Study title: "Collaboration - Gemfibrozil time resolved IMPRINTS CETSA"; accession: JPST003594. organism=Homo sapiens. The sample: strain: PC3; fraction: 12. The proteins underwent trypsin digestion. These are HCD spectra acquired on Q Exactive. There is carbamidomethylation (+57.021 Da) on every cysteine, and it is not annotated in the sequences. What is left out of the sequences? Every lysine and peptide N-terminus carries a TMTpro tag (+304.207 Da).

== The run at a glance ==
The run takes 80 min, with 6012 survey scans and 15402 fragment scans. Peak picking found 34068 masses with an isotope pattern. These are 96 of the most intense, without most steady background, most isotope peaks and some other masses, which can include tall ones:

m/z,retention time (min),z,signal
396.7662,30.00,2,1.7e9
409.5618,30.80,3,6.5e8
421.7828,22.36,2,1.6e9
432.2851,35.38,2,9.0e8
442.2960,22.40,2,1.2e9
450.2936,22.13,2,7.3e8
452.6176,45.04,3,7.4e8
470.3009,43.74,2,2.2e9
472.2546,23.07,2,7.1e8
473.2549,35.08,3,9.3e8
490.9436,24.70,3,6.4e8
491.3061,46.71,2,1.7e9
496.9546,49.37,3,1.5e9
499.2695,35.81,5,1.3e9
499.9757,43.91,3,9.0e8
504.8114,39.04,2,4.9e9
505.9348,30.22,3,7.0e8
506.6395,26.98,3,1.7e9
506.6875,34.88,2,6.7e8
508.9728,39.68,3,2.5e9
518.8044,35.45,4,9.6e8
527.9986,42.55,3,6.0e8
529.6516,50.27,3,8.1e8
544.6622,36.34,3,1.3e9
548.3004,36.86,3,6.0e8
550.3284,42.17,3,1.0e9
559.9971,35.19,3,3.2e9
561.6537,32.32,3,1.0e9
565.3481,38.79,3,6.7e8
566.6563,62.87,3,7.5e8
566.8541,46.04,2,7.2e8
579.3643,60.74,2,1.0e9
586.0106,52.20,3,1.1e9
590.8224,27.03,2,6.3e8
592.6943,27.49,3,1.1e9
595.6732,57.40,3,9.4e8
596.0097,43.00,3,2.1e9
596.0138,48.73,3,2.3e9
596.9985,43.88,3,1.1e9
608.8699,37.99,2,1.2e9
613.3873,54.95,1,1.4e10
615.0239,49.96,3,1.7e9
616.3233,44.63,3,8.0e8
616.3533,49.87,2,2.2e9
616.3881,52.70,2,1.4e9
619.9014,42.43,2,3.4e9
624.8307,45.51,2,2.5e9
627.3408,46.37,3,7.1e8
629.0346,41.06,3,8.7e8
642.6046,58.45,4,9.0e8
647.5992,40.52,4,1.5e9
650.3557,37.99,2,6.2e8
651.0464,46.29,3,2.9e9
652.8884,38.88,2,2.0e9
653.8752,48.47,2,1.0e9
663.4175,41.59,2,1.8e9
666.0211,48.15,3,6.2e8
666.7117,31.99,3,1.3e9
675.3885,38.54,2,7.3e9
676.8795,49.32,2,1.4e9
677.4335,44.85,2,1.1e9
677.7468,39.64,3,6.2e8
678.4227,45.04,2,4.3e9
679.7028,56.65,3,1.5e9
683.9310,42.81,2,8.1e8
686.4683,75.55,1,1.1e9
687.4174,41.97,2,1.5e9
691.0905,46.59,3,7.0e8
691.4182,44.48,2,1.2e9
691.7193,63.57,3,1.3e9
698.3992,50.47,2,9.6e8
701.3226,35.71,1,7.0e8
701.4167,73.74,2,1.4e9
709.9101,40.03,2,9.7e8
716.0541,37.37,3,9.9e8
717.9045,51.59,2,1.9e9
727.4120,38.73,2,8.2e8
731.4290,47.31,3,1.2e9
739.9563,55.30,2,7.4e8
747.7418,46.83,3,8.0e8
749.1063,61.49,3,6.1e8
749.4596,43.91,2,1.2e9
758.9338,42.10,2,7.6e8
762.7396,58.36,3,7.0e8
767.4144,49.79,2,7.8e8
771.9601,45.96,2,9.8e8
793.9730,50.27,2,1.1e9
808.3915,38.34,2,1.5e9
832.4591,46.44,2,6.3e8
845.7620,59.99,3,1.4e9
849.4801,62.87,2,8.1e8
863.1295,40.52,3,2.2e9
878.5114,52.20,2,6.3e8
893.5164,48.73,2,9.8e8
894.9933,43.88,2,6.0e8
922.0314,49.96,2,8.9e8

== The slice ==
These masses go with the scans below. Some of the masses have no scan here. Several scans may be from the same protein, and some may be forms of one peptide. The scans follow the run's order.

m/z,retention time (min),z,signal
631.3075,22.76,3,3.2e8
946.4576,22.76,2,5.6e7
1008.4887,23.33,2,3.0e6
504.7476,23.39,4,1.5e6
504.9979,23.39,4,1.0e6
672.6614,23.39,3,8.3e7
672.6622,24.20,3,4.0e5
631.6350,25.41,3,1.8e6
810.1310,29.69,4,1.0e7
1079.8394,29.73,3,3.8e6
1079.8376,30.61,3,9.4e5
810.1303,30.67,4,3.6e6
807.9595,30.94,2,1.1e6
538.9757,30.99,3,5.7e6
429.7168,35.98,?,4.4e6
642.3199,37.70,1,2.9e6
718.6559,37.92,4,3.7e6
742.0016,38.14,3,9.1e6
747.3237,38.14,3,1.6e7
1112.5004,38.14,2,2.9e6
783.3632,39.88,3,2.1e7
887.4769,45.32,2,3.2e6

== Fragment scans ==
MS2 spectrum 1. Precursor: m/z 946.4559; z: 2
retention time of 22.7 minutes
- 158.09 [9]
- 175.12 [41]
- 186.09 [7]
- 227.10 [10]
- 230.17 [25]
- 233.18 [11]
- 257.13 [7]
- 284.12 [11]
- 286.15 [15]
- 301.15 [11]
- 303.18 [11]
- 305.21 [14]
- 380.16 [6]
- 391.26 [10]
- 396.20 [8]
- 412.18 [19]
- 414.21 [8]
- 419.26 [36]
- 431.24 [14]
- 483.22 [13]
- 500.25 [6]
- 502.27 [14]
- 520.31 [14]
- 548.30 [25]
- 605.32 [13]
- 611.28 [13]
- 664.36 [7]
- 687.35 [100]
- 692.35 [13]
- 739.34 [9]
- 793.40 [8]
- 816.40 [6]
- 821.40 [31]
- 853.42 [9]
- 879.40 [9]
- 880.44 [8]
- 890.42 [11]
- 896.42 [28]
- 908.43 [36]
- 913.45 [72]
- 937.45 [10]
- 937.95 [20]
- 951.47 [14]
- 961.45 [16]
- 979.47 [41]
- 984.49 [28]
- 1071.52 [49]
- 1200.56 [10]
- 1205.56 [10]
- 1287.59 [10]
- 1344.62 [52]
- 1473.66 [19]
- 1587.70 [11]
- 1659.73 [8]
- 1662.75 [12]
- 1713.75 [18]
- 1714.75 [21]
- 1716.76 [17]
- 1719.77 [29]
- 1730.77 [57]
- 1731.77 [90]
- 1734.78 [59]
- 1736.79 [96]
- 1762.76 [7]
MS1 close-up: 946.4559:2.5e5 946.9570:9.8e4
Top hit: NEGSESAPEGQAQQR
Conf.: secure
Competing matches: n/a
Source protein: Y-box-binding protein 1 (YBX1, P67809)
Peak assignments: 158.09 [y1-NH3], 175.12 [y1], 186.09 [internal GQ], 227.10 [internal PE], 257.13 [internal QQ], 284.12 [internal PEG], 286.15 [y2-NH3], 303.18 [y2], 305.21 [whole tag], 391.26 [a1], 412.18 [internal PEGQ], 414.21 [y3-NH3], 419.26 [b1], 431.24 [y3], 483.22 [internal PEGQA], 502.27 [y4], 520.31 [a2], 548.30 [b2], 605.32 [b3], 611.28 [internal PEGQAQ], 664.36 [a4], 687.35 [y6], 692.35 [b4], 793.40 [a5], 816.40 [y7], 821.40 [b5], 880.44 [a6], 890.42 [b6-H2O], 896.42 [y8-NH3], 908.43 [b6], 913.45 [y8], 937.45 [p-H2O^2], 937.95 [p-NH3^2], 951.47 [a7], 961.45 [b7-H2O], 979.47 [b7], 984.49 [y9], 1071.52 [y10], 1200.56 [y11], 1205.56 [b9], 1287.59 [y12], 1344.62 [y13], 1473.66 [y14]

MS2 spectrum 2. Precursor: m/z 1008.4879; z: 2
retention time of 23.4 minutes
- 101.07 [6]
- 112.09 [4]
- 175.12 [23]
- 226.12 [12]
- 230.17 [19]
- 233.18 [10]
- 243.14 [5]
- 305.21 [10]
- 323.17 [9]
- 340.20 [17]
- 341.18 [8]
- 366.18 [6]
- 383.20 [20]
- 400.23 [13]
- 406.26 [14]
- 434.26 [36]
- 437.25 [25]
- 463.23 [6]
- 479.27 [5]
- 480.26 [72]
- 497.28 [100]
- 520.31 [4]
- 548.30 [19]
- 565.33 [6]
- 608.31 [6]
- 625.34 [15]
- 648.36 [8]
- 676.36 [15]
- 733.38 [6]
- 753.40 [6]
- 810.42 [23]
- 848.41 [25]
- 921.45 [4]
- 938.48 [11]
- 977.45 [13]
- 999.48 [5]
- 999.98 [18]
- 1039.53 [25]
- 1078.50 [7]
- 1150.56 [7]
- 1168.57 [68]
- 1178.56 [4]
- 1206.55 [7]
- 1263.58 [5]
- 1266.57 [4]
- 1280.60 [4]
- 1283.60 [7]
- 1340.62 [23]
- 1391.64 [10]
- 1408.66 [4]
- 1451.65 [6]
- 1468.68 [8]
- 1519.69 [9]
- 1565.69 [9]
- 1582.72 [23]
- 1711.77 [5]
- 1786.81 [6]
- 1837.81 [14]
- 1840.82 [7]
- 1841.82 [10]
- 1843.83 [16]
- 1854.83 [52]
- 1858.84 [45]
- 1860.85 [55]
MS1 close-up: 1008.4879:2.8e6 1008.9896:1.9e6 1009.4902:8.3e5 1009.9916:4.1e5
Top hit: ENQGDETQGQQPPQR
Conf.: secure
Competing matches: n/a
Source protein: Y-box-binding protein 1 (YBX1, P67809)
Peak assignments: 101.07 [immonium Q], 112.09 [immonium R-NH3], 175.12 [y1], 226.12 [internal QP], 305.21 [whole tag], 323.17 [internal QPP], 383.20 [y3-NH3], 400.23 [y3], 406.26 [a1], 434.26 [b1], 479.27 [y4-H2O], 480.26 [y4-NH3], 497.28 [y4], 520.31 [a2], 548.30 [b2], 608.31 [y5-NH3], 625.34 [y5], 648.36 [a3], 676.36 [b3], 733.38 [b4], 753.40 [y6], 810.42 [y7], 848.41 [b5], 921.45 [y8-NH3], 938.48 [y8], 977.45 [b6], 999.48 [p-H2O^2], 999.98 [p-NH3^2], 1039.53 [y9], 1078.50 [b7], 1150.56 [y10-H2O], 1168.57 [y10], 1178.56 [a8], 1206.55 [b8], 1263.58 [b9], 1266.57 [y11-NH3], 1283.60 [y11], 1340.62 [y12], 1391.64 [b10], 1451.65 [y13-NH3], 1468.68 [y13], 1519.69 [b11], 1565.69 [y14-NH3], 1582.72 [y14]

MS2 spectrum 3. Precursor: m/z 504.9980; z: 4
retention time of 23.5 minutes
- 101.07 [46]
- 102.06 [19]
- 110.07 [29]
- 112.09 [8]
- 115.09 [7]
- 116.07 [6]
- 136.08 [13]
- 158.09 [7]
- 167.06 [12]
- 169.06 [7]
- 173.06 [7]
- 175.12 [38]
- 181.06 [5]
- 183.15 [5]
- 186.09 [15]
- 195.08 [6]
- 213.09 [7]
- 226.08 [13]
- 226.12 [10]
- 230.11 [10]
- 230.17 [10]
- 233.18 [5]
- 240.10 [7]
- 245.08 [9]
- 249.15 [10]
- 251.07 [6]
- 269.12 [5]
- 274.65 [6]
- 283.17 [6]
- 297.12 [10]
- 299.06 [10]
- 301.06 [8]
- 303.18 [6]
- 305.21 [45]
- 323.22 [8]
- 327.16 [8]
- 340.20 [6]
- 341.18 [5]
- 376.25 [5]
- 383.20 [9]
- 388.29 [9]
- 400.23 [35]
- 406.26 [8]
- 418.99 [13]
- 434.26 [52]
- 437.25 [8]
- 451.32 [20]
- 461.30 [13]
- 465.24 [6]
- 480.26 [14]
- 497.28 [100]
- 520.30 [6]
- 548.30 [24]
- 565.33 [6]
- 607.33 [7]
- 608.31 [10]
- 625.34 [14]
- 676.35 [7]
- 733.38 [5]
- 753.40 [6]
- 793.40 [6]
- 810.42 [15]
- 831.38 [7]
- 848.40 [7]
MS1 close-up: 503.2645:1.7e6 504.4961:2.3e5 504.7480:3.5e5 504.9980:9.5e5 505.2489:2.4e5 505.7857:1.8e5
Top hit: ENQGDETQGQQPPQR selected as M+1
Conf.: secure
Competing matches: n/a
Source protein: Y-box-binding protein 1 (YBX1, P67809)
Peak assignments: 101.07 [immonium Q], 102.06 [immonium E], 112.09 [immonium R-NH3], 158.09 [y1-NH3], 173.06 [internal GD], 175.12 [y1], 186.09 [internal QG], 226.12 [internal QP], 230.11 [internal TQ], 245.08 [internal DE], 249.15 [y4^2], 303.18 [y2], 305.21 [whole tag], 383.20 [y3-NH3], 400.23 [y3], 406.26 [a1], 434.26 [b1], 480.26 [y4-NH3], 497.28 [y4], 520.30 [a2], 548.30 [b2], 608.31 [y5-NH3], 625.34 [y5], 676.35 [b3], 733.38 [b4], 753.40 [y6], 793.40 [y7-NH3], 810.42 [y7], 831.38 [b5-NH3], 848.40 [b5]

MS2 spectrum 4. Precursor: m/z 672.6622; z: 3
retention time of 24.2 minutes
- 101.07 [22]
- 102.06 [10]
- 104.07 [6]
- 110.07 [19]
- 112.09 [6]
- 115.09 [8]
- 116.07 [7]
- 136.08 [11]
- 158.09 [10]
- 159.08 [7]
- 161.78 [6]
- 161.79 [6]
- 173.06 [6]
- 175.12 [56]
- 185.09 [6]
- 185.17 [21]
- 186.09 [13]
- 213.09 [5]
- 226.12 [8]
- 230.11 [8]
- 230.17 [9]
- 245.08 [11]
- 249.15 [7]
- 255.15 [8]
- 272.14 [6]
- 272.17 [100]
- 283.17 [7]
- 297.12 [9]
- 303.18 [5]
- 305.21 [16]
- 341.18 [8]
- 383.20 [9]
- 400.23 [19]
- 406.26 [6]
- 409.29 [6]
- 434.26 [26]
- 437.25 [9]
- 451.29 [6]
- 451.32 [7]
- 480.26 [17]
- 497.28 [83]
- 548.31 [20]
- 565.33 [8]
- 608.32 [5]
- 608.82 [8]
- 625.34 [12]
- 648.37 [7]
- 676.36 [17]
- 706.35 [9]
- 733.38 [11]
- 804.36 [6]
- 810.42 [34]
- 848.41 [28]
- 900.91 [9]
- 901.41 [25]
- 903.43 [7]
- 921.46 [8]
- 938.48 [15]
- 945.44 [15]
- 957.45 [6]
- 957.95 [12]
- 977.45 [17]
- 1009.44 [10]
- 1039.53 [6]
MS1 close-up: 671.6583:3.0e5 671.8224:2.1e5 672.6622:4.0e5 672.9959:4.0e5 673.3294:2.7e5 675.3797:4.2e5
The same neutral mass as scan 2, at another charge. Recurring here: scan 2's b6, y1, y3, y4, y5, y7, y8 and y9.
Top hit: ENQGDETQGQQPPQR
Conf.: secure
Competing matches: n/a
Source protein: Y-box-binding protein 1 (YBX1, P67809)
Peak assignments: 101.07 [immonium Q], 102.06 [immonium E], 112.09 [immonium R-NH3], 158.09 [y1-NH3], 173.06 [internal GD], 175.12 [y1], 186.09 [internal QG], 226.12 [internal QP], 230.11 [internal TQ], 245.08 [internal DE], 249.15 [y4^2], 303.18 [y2], 305.21 [whole tag], 383.20 [y3-NH3], 400.23 [y3], 406.26 [a1], 434.26 [b1], 480.26 [y4-NH3], 497.28 [y4], 548.31 [b2], 608.32 [y5-NH3], 625.34 [y5], 648.37 [a3], 676.36 [b3], 733.38 [b4], 810.42 [y7], 848.41 [b5], 921.46 [y8-NH3], 938.48 [y8], 977.45 [b6], 1039.53 [y9]

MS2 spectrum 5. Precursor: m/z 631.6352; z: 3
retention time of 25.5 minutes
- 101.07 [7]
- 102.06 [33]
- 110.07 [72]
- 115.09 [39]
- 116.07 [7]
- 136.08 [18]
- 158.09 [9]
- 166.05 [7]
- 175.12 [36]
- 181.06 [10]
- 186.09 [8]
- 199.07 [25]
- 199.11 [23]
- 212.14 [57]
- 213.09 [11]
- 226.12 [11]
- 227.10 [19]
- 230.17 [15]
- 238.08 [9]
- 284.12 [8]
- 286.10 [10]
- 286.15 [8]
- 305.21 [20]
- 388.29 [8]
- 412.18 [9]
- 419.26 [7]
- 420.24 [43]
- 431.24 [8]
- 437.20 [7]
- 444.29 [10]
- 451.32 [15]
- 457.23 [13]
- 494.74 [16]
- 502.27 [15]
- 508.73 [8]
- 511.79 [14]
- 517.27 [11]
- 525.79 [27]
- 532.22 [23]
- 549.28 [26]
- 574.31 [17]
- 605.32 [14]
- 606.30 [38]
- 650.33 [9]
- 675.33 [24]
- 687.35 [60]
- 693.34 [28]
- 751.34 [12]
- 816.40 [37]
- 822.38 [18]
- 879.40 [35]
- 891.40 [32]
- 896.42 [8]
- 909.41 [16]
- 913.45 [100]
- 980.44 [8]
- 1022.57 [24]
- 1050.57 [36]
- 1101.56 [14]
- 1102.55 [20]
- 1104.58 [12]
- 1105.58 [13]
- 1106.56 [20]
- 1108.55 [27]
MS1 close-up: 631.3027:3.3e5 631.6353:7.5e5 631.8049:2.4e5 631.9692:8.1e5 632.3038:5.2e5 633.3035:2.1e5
Relative to scan 1, this peptide measures about 0.99 Da heavier. Recurring here: that scan's y1, y3, y4, y6, y7 and y8. Shifted by that mass: that scan's b1 to 420.24, b2 to 549.28, b3 to 606.30, b4 to 693.34, b5 to 822.38.
Top hit: N[+0.9840]EGSESAPEGQAQQR
Conf.: secure
Competing matches: n/a
Source protein: Y-box-binding protein 1 (YBX1, P67809)
Peak assignments: 101.07 [immonium Q], 102.06 [immonium E], 158.09 [y1-NH3], 175.12 [y1], 284.12 [internal PEG], 286.15 [y2-NH3], 305.21 [whole tag], 412.18 [internal PEGQ], 420.24 [b1], 431.24 [y3], 457.23 [y8^2], 502.27 [y4], 549.28 [b2], 606.30 [b3], 675.33 [b4-H2O], 687.35 [y6], 693.34 [b4], 816.40 [y7], 822.38 [b5], 891.40 [b6-H2O], 896.42 [y8-NH3], 909.41 [b6], 913.45 [y8], 980.44 [b7]

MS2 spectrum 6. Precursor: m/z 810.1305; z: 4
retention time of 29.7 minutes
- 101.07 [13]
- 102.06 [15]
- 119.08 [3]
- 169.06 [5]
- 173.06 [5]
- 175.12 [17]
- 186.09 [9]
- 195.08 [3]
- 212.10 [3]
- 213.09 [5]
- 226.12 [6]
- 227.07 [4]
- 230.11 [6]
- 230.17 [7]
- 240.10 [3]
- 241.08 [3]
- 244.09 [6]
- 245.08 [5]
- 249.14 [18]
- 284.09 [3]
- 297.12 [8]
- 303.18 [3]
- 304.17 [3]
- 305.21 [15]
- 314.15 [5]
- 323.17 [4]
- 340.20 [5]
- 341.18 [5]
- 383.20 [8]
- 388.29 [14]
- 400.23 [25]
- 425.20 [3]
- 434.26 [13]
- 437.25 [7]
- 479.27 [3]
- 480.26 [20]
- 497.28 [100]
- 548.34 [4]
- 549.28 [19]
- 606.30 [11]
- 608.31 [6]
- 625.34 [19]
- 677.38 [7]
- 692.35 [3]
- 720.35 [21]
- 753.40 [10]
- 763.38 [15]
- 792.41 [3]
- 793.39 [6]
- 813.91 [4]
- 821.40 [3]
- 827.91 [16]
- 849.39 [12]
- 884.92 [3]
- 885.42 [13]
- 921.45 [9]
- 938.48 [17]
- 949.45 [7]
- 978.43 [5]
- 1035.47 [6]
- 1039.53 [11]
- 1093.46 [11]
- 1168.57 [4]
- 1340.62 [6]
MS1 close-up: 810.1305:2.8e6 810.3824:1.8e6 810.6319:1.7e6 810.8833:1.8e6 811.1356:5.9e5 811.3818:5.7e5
Compared with scan 4, the neutral mass is about 1221.53 Da heavier. Shared peaks include that scan's y1, y2, y3, y4, y4^2, y5, y8 and y9.
Top hit: EDGNEEDKEN[+0.9840]QGDETQGQQPPQR
Conf.: probable
Competing matches: EDGNEEDKENQ[+0.9840]GDETQGQQPPQR - outside chance
Localization is not certain.
Source protein: Y-box-binding protein 1 (YBX1, P67809)
Peak assignments (best match): 101.07 [immonium Q], 102.06 [immonium E], 173.06 [internal DG], 175.12 [y1], 186.09 [internal QG], 212.10 [internal TQ-H2O], 226.12 [internal QP], 227.07 [internal ED-H2O], 230.11 [internal TQ], 244.09 [internal NE], 245.08 [internal ED], 249.14 [y4^2], 303.18 [y2], 305.21 [whole tag], 314.15 [internal QGQ], 323.17 [internal QPP], 383.20 [y3-NH3], 400.23 [y3], 434.26 [b1], 479.27 [y4-H2O], 480.26 [y4-NH3], 497.28 [y4], 548.34 [internal DK], 549.28 [b2], 606.30 [b3], 608.31 [y5-NH3], 625.34 [y5], 677.38 [internal EDK], 692.35 [a4], 720.35 [b4], 753.40 [y6], 763.38 [b8^2], 792.41 [internal DKEN[+0.9840]], 793.39 [y7-NH3], 821.40 [a5], 827.91 [b9^2], 849.39 [b5], 885.42 [b10^2], 921.45 [y8-NH3], 938.48 [y8], 949.45 [b11^2], 978.43 [b6], 1035.47 [b13^2], 1039.53 [y9], 1093.46 [b7], 1168.57 [y10], 1340.62 [y12]

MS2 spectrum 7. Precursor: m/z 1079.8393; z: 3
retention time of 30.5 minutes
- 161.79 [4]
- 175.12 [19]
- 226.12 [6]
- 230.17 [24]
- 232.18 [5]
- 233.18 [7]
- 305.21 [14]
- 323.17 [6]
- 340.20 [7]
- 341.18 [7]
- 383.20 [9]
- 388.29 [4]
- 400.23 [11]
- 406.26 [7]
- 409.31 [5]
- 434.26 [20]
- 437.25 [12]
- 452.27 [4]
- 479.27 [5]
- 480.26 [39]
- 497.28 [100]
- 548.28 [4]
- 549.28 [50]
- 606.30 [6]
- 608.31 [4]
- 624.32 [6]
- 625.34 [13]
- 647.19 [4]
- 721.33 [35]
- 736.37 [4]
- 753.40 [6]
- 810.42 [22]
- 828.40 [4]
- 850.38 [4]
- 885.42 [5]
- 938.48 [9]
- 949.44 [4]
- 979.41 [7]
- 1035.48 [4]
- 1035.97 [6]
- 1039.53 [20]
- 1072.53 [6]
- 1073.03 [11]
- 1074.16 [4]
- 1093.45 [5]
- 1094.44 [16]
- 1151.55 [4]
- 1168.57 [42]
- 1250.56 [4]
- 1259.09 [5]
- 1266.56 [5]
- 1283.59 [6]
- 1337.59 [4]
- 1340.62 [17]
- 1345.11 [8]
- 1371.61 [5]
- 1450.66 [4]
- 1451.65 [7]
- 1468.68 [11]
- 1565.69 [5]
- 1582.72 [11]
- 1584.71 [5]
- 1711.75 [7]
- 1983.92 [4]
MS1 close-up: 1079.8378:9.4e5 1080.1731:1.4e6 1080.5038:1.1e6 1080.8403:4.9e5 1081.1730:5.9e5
The same neutral mass as scan 6, in a different charge state. A modification may sit on another residue here, which would move the fragments between the two sites. Recurring here: that scan's y3, y4, y5, y6, y8, y9, y10 and y12.
Top hit: EDGN[+0.9840]EEDKENQGDETQGQQPPQR
Conf.: secure
Competing matches: n/a
Source protein: Y-box-binding protein 1 (YBX1, P67809)
Peak assignments: 175.12 [y1], 226.12 [internal QP], 305.21 [whole tag], 323.17 [internal QPP], 383.20 [y3-NH3], 400.23 [y3], 406.26 [a1], 434.26 [b1], 479.27 [y4-H2O], 480.26 [y4-NH3], 497.28 [y4], 549.28 [b2], 606.30 [b3], 608.31 [y5-NH3], 625.34 [y5], 721.33 [b4], 736.37 [y6-NH3], 753.40 [y6], 810.42 [y7], 828.40 [b9^2], 850.38 [b5], 885.42 [b10^2], 938.48 [y8], 949.44 [b11^2], 979.41 [b6], 1035.48 [b13^2], 1039.53 [y9], 1072.53 [y16^2], 1073.03 [y16^2 isotope], 1074.16 [p-NH3^3], 1094.44 [b7], 1151.55 [y10-NH3], 1168.57 [y10], 1259.09 [y19^2], 1266.56 [y11-NH3], 1283.59 [y11], 1340.62 [y12], 1345.11 [y21^2], 1450.66 [y13-H2O], 1451.65 [y13-NH3], 1468.68 [y13], 1565.69 [y14-NH3], 1582.72 [y14], 1711.75 [y15]

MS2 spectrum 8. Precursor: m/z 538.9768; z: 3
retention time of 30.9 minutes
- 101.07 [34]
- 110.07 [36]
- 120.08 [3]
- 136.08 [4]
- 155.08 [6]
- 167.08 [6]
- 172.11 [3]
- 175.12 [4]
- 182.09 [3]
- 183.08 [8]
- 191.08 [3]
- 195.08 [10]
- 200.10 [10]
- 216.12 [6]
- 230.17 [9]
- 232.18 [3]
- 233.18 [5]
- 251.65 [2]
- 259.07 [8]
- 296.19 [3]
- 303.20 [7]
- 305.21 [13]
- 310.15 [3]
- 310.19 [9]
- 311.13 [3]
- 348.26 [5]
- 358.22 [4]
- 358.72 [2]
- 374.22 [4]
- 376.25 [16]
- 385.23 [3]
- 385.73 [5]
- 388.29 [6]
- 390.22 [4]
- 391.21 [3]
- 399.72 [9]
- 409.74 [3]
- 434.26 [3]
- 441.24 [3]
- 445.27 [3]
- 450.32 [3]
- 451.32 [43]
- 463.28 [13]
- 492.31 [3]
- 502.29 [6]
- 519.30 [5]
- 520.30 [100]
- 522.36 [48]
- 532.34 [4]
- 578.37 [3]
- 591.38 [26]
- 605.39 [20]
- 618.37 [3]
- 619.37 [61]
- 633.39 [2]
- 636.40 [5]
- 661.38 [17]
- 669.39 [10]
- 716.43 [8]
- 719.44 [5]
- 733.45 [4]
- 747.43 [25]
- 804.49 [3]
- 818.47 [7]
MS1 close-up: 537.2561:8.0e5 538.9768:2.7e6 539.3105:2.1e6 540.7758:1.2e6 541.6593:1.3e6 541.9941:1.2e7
Top hit: ASGVQAQM[+15.9949]AK
Conf.: secure
Competing matches: n/a
Source protein: RNA-binding motif, single-stranded-interacting protein 1 (RBMS1, P29558) (or a close relative)
Peak assignments: 101.07 [immonium Q], 172.11 [internal QA-CO], 200.10 [internal QA], 305.21 [whole tag], 348.26 [a1], 376.25 [b1], 445.27 [b2-H2O], 451.32 [y1], 463.28 [b2], 492.31 [a3], 502.29 [b3-H2O], 520.30 [b3], 522.36 [y2], 591.38 [a4], 605.39 [y3-CH4SO], 619.37 [b4], 669.39 [y3], 719.44 [a5], 733.45 [y4-CH4SO], 747.43 [b5], 804.49 [y5-CH4SO], 818.47 [b6]

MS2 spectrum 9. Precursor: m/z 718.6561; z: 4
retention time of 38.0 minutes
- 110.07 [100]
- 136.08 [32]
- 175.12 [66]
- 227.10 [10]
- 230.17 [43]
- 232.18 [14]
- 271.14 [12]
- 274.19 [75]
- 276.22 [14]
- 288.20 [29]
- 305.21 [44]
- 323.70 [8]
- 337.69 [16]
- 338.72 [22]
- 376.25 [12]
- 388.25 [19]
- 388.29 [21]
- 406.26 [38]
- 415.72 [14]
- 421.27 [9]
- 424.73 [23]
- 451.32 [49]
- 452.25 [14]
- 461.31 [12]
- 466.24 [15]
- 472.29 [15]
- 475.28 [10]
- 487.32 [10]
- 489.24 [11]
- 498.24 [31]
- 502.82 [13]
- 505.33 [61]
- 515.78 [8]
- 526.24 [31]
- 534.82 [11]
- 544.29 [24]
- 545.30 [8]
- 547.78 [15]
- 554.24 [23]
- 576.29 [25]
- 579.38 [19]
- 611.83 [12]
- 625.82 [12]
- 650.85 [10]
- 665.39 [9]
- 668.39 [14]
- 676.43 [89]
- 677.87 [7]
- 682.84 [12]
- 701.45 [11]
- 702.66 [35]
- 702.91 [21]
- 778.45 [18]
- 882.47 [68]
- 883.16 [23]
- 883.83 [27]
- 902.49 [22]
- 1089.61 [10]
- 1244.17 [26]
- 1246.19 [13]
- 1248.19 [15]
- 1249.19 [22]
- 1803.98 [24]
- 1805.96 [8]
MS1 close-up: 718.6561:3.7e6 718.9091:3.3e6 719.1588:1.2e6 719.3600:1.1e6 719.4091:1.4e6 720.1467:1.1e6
Top hit: M[+15.9949]SPKPELTEEQKQEIR
Conf.: probable
Competing matches: n/a
Source protein: Centrin-2 (CETN2, P41208)
Peak assignments: 175.12 [y1], 288.20 [y2], 305.21 [whole tag], 452.25 [b1], 475.28 [b2-CH4SO], 534.82 [b4^2], 545.30 [y4], 702.66 [p-CH4SO^4], 702.91 [p-CH4SO^4 isotope], 778.45 [y14^3], 902.49 [y12^2], 1803.98 [y12]

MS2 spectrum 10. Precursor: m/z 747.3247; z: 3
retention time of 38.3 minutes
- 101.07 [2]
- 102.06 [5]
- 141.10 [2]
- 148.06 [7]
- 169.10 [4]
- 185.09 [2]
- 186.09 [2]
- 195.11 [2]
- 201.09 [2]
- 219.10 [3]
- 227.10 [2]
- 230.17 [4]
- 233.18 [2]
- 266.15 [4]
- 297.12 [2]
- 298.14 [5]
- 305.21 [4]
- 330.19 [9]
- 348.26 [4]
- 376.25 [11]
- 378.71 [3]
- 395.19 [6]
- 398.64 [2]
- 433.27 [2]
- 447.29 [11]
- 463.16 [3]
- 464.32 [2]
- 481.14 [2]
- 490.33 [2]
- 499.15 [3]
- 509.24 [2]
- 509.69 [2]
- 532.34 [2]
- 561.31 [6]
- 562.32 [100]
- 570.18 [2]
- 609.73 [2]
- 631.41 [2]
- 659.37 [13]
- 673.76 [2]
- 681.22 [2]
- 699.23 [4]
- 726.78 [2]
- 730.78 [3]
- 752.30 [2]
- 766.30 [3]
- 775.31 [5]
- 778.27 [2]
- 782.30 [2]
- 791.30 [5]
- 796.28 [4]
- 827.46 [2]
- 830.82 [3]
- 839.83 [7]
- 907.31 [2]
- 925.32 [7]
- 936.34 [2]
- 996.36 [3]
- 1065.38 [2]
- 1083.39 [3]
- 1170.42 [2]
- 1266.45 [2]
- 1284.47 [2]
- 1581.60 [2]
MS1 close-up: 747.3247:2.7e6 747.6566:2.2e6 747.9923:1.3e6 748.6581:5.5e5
Top hit: AADPPAENSSAPEAEQGGAE plus a calcium ion in place of two protons (+37.947 Da), site not determined
Conf.: probable
Competing matches: n/a
Source protein: Y-box-binding protein 1 (YBX1, P67809)
Peak assignments: 101.07 [immonium Q], 102.06 [immonium E], 141.10 [internal PA-CO], 148.06 [y1], 169.10 [internal PA], 186.09 [internal QG], 195.11 [internal PP], 201.09 [y2-H2O], 219.10 [y2], 227.10 [internal PE], 266.15 [internal PPA], 298.14 [internal PAE], 305.21 [whole tag], 348.26 [a1], 376.25 [b1], 395.19 [internal PPAE], 447.29 [b2], 509.24 [internal PPAEN], 562.32 [b3], 659.37 [b4], 681.22 [y7-H2O], 699.23 [y7], 827.46 [b6], 907.31 [y9-H2O], 925.32 [y9], 996.36 [y10], 1065.38 [y11-H2O], 1083.39 [y11], 1170.42 [y12], 1266.45 [y13-H2O], 1284.47 [y13], 1581.60 [y16]

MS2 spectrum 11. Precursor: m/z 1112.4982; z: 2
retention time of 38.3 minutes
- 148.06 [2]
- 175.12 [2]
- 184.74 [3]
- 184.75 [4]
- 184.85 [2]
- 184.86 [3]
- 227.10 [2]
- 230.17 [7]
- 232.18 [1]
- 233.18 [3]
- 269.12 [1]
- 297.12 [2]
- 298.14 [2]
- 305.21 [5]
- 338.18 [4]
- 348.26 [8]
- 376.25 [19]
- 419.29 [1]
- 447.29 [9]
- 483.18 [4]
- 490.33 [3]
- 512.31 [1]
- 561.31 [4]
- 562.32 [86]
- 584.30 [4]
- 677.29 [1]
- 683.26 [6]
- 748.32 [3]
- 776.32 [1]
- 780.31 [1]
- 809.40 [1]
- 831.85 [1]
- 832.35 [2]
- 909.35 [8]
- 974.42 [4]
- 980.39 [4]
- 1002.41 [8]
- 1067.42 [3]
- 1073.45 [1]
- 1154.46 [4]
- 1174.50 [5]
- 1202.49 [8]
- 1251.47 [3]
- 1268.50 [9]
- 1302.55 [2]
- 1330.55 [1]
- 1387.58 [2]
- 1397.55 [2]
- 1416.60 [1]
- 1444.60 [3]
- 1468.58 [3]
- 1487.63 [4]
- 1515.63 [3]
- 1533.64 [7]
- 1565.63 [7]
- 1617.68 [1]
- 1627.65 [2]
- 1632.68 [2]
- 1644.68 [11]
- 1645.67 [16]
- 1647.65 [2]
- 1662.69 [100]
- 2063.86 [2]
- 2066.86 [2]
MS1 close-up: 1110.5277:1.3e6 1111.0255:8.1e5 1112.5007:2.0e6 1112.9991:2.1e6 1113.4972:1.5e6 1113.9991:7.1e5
Relative to scan 10, the neutral mass is about 15.97 Da lighter. Shared peaks include that scan's b1, b2, b3 and y1. Moved by the same mass: scan 10's y7 to 683.26, y9 to 909.35, y10 to 980.39, y11 to 1067.42, y12 to 1154.46.
Top hit: AADPPAENSSAPEAEQGGAE + a sodium ion in place of a proton (+21.982 Da) (site open)
Conf.: probable
Competing matches: n/a
Source protein: Y-box-binding protein 1 (YBX1, P67809)
Peak assignments: 148.06 [y1], 227.10 [internal PE], 298.14 [internal PAE], 305.21 [whole tag], 348.26 [a1], 376.25 [b1], 419.29 [a2], 447.29 [b2], 562.32 [b3], 683.26 [y7], 909.35 [y9], 980.39 [y10], 1067.42 [y11], 1154.46 [y12], 1251.47 [y13-NH3], 1268.50 [y13], 1397.55 [y14], 1468.58 [y15], 1565.63 [y16], 1644.68 [y17-H2O], 1645.67 [y17-NH3], 1662.69 [y17]

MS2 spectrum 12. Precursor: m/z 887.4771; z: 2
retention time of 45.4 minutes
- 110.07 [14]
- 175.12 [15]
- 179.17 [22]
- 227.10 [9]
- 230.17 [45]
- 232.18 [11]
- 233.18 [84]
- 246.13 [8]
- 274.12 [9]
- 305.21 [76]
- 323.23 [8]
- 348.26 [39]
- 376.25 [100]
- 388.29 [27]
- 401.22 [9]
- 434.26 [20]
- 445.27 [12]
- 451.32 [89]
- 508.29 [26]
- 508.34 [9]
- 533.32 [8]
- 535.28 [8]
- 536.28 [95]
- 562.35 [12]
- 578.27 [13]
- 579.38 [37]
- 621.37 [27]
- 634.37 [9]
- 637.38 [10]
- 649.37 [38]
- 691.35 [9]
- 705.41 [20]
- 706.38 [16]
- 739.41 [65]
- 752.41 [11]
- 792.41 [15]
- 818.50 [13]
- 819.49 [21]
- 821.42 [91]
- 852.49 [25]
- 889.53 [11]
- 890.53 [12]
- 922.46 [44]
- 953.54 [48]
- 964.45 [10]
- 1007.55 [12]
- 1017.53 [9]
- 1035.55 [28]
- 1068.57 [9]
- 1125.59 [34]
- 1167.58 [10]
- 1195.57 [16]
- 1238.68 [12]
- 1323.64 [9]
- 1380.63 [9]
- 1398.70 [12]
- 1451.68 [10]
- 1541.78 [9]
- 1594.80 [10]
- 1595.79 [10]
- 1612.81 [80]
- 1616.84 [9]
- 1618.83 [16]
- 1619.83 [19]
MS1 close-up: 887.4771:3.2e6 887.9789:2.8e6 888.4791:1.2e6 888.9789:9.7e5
Top hit: ACIGDTLCQK
Conf.: secure
Competing matches: n/a
Source protein: Ubiquitin-like modifier-activating enzyme 6 (UBA6, A0AVT1)
Peak assignments: 246.13 [internal CI-CO], 274.12 [internal CI], 305.21 [whole tag], 348.26 [a1], 376.25 [b1], 451.32 [y1], 508.29 [a2], 536.28 [b2], 562.35 [y2-NH3], 579.38 [y2], 621.37 [a3], 649.37 [b3], 706.38 [b4], 739.41 [y3], 821.42 [b5], 852.49 [y4], 922.46 [b6], 953.54 [y5], 1007.55 [a7], 1017.53 [b7-H2O], 1035.55 [b7], 1068.57 [y6], 1125.59 [y7], 1167.58 [a8], 1195.57 [b8], 1238.68 [y8], 1323.64 [b9], 1398.70 [y9]

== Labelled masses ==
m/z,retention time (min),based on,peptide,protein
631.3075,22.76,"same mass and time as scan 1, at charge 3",NEGSESAPEGQAQQR,YBX1
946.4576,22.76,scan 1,NEGSESAPEGQAQQR,YBX1
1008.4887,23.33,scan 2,ENQGDETQGQQPPQR,YBX1
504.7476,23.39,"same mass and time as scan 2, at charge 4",ENQGDETQGQQPPQR,YBX1
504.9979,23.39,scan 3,ENQGDETQGQQPPQR selected as M+1,YBX1
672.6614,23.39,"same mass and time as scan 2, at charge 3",ENQGDETQGQQPPQR,YBX1
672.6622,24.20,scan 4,ENQGDETQGQQPPQR,YBX1
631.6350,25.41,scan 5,N[+0.9840]EGSESAPEGQAQQR,YBX1
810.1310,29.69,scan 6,EDGNEEDKEN[+0.9840]QGDETQGQQPPQR (site uncertain),YBX1
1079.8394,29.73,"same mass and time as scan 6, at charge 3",EDGNEEDKEN[+0.9840]QGDETQGQQPPQR (site uncertain),YBX1
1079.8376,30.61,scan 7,EDGN[+0.9840]EEDKENQGDETQGQQPPQR,YBX1
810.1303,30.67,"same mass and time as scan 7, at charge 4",EDGN[+0.9840]EEDKENQGDETQGQQPPQR,YBX1
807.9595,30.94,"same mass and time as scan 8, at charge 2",ASGVQAQM[+15.9949]AK,RBMS1 (or a close relative)
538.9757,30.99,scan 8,ASGVQAQM[+15.9949]AK,RBMS1 (or a close relative)
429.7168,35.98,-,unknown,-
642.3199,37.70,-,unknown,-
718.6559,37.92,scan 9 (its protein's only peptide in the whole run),M[+15.9949]SPKPELTEEQKQEIR,CETN2 (rests on one peptide)
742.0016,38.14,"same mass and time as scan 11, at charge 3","AADPPAENSSAPEAEQGGAE plus a sodium ion in place of a proton (+21.982 Da), site not determined",YBX1
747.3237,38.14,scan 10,"AADPPAENSSAPEAEQGGAE, carrying a calcium ion in place of two protons (+37.947 Da) at an undetermined site",YBX1
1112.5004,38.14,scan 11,"AADPPAENSSAPEAEQGGAE, carrying a sodium ion in place of a proton (+21.982 Da) at an undetermined site",YBX1
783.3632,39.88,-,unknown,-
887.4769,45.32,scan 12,ACIGDTLCQK,UBA6

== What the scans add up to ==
- Scans 1, 2, 3, 4, 5, 6, 7, 10 and 11: 4 peptides of Y-box-binding protein 1 (YBX1, P67809). These scans cover residues 171-185, 257-279 and 305-324 of its 324 residues.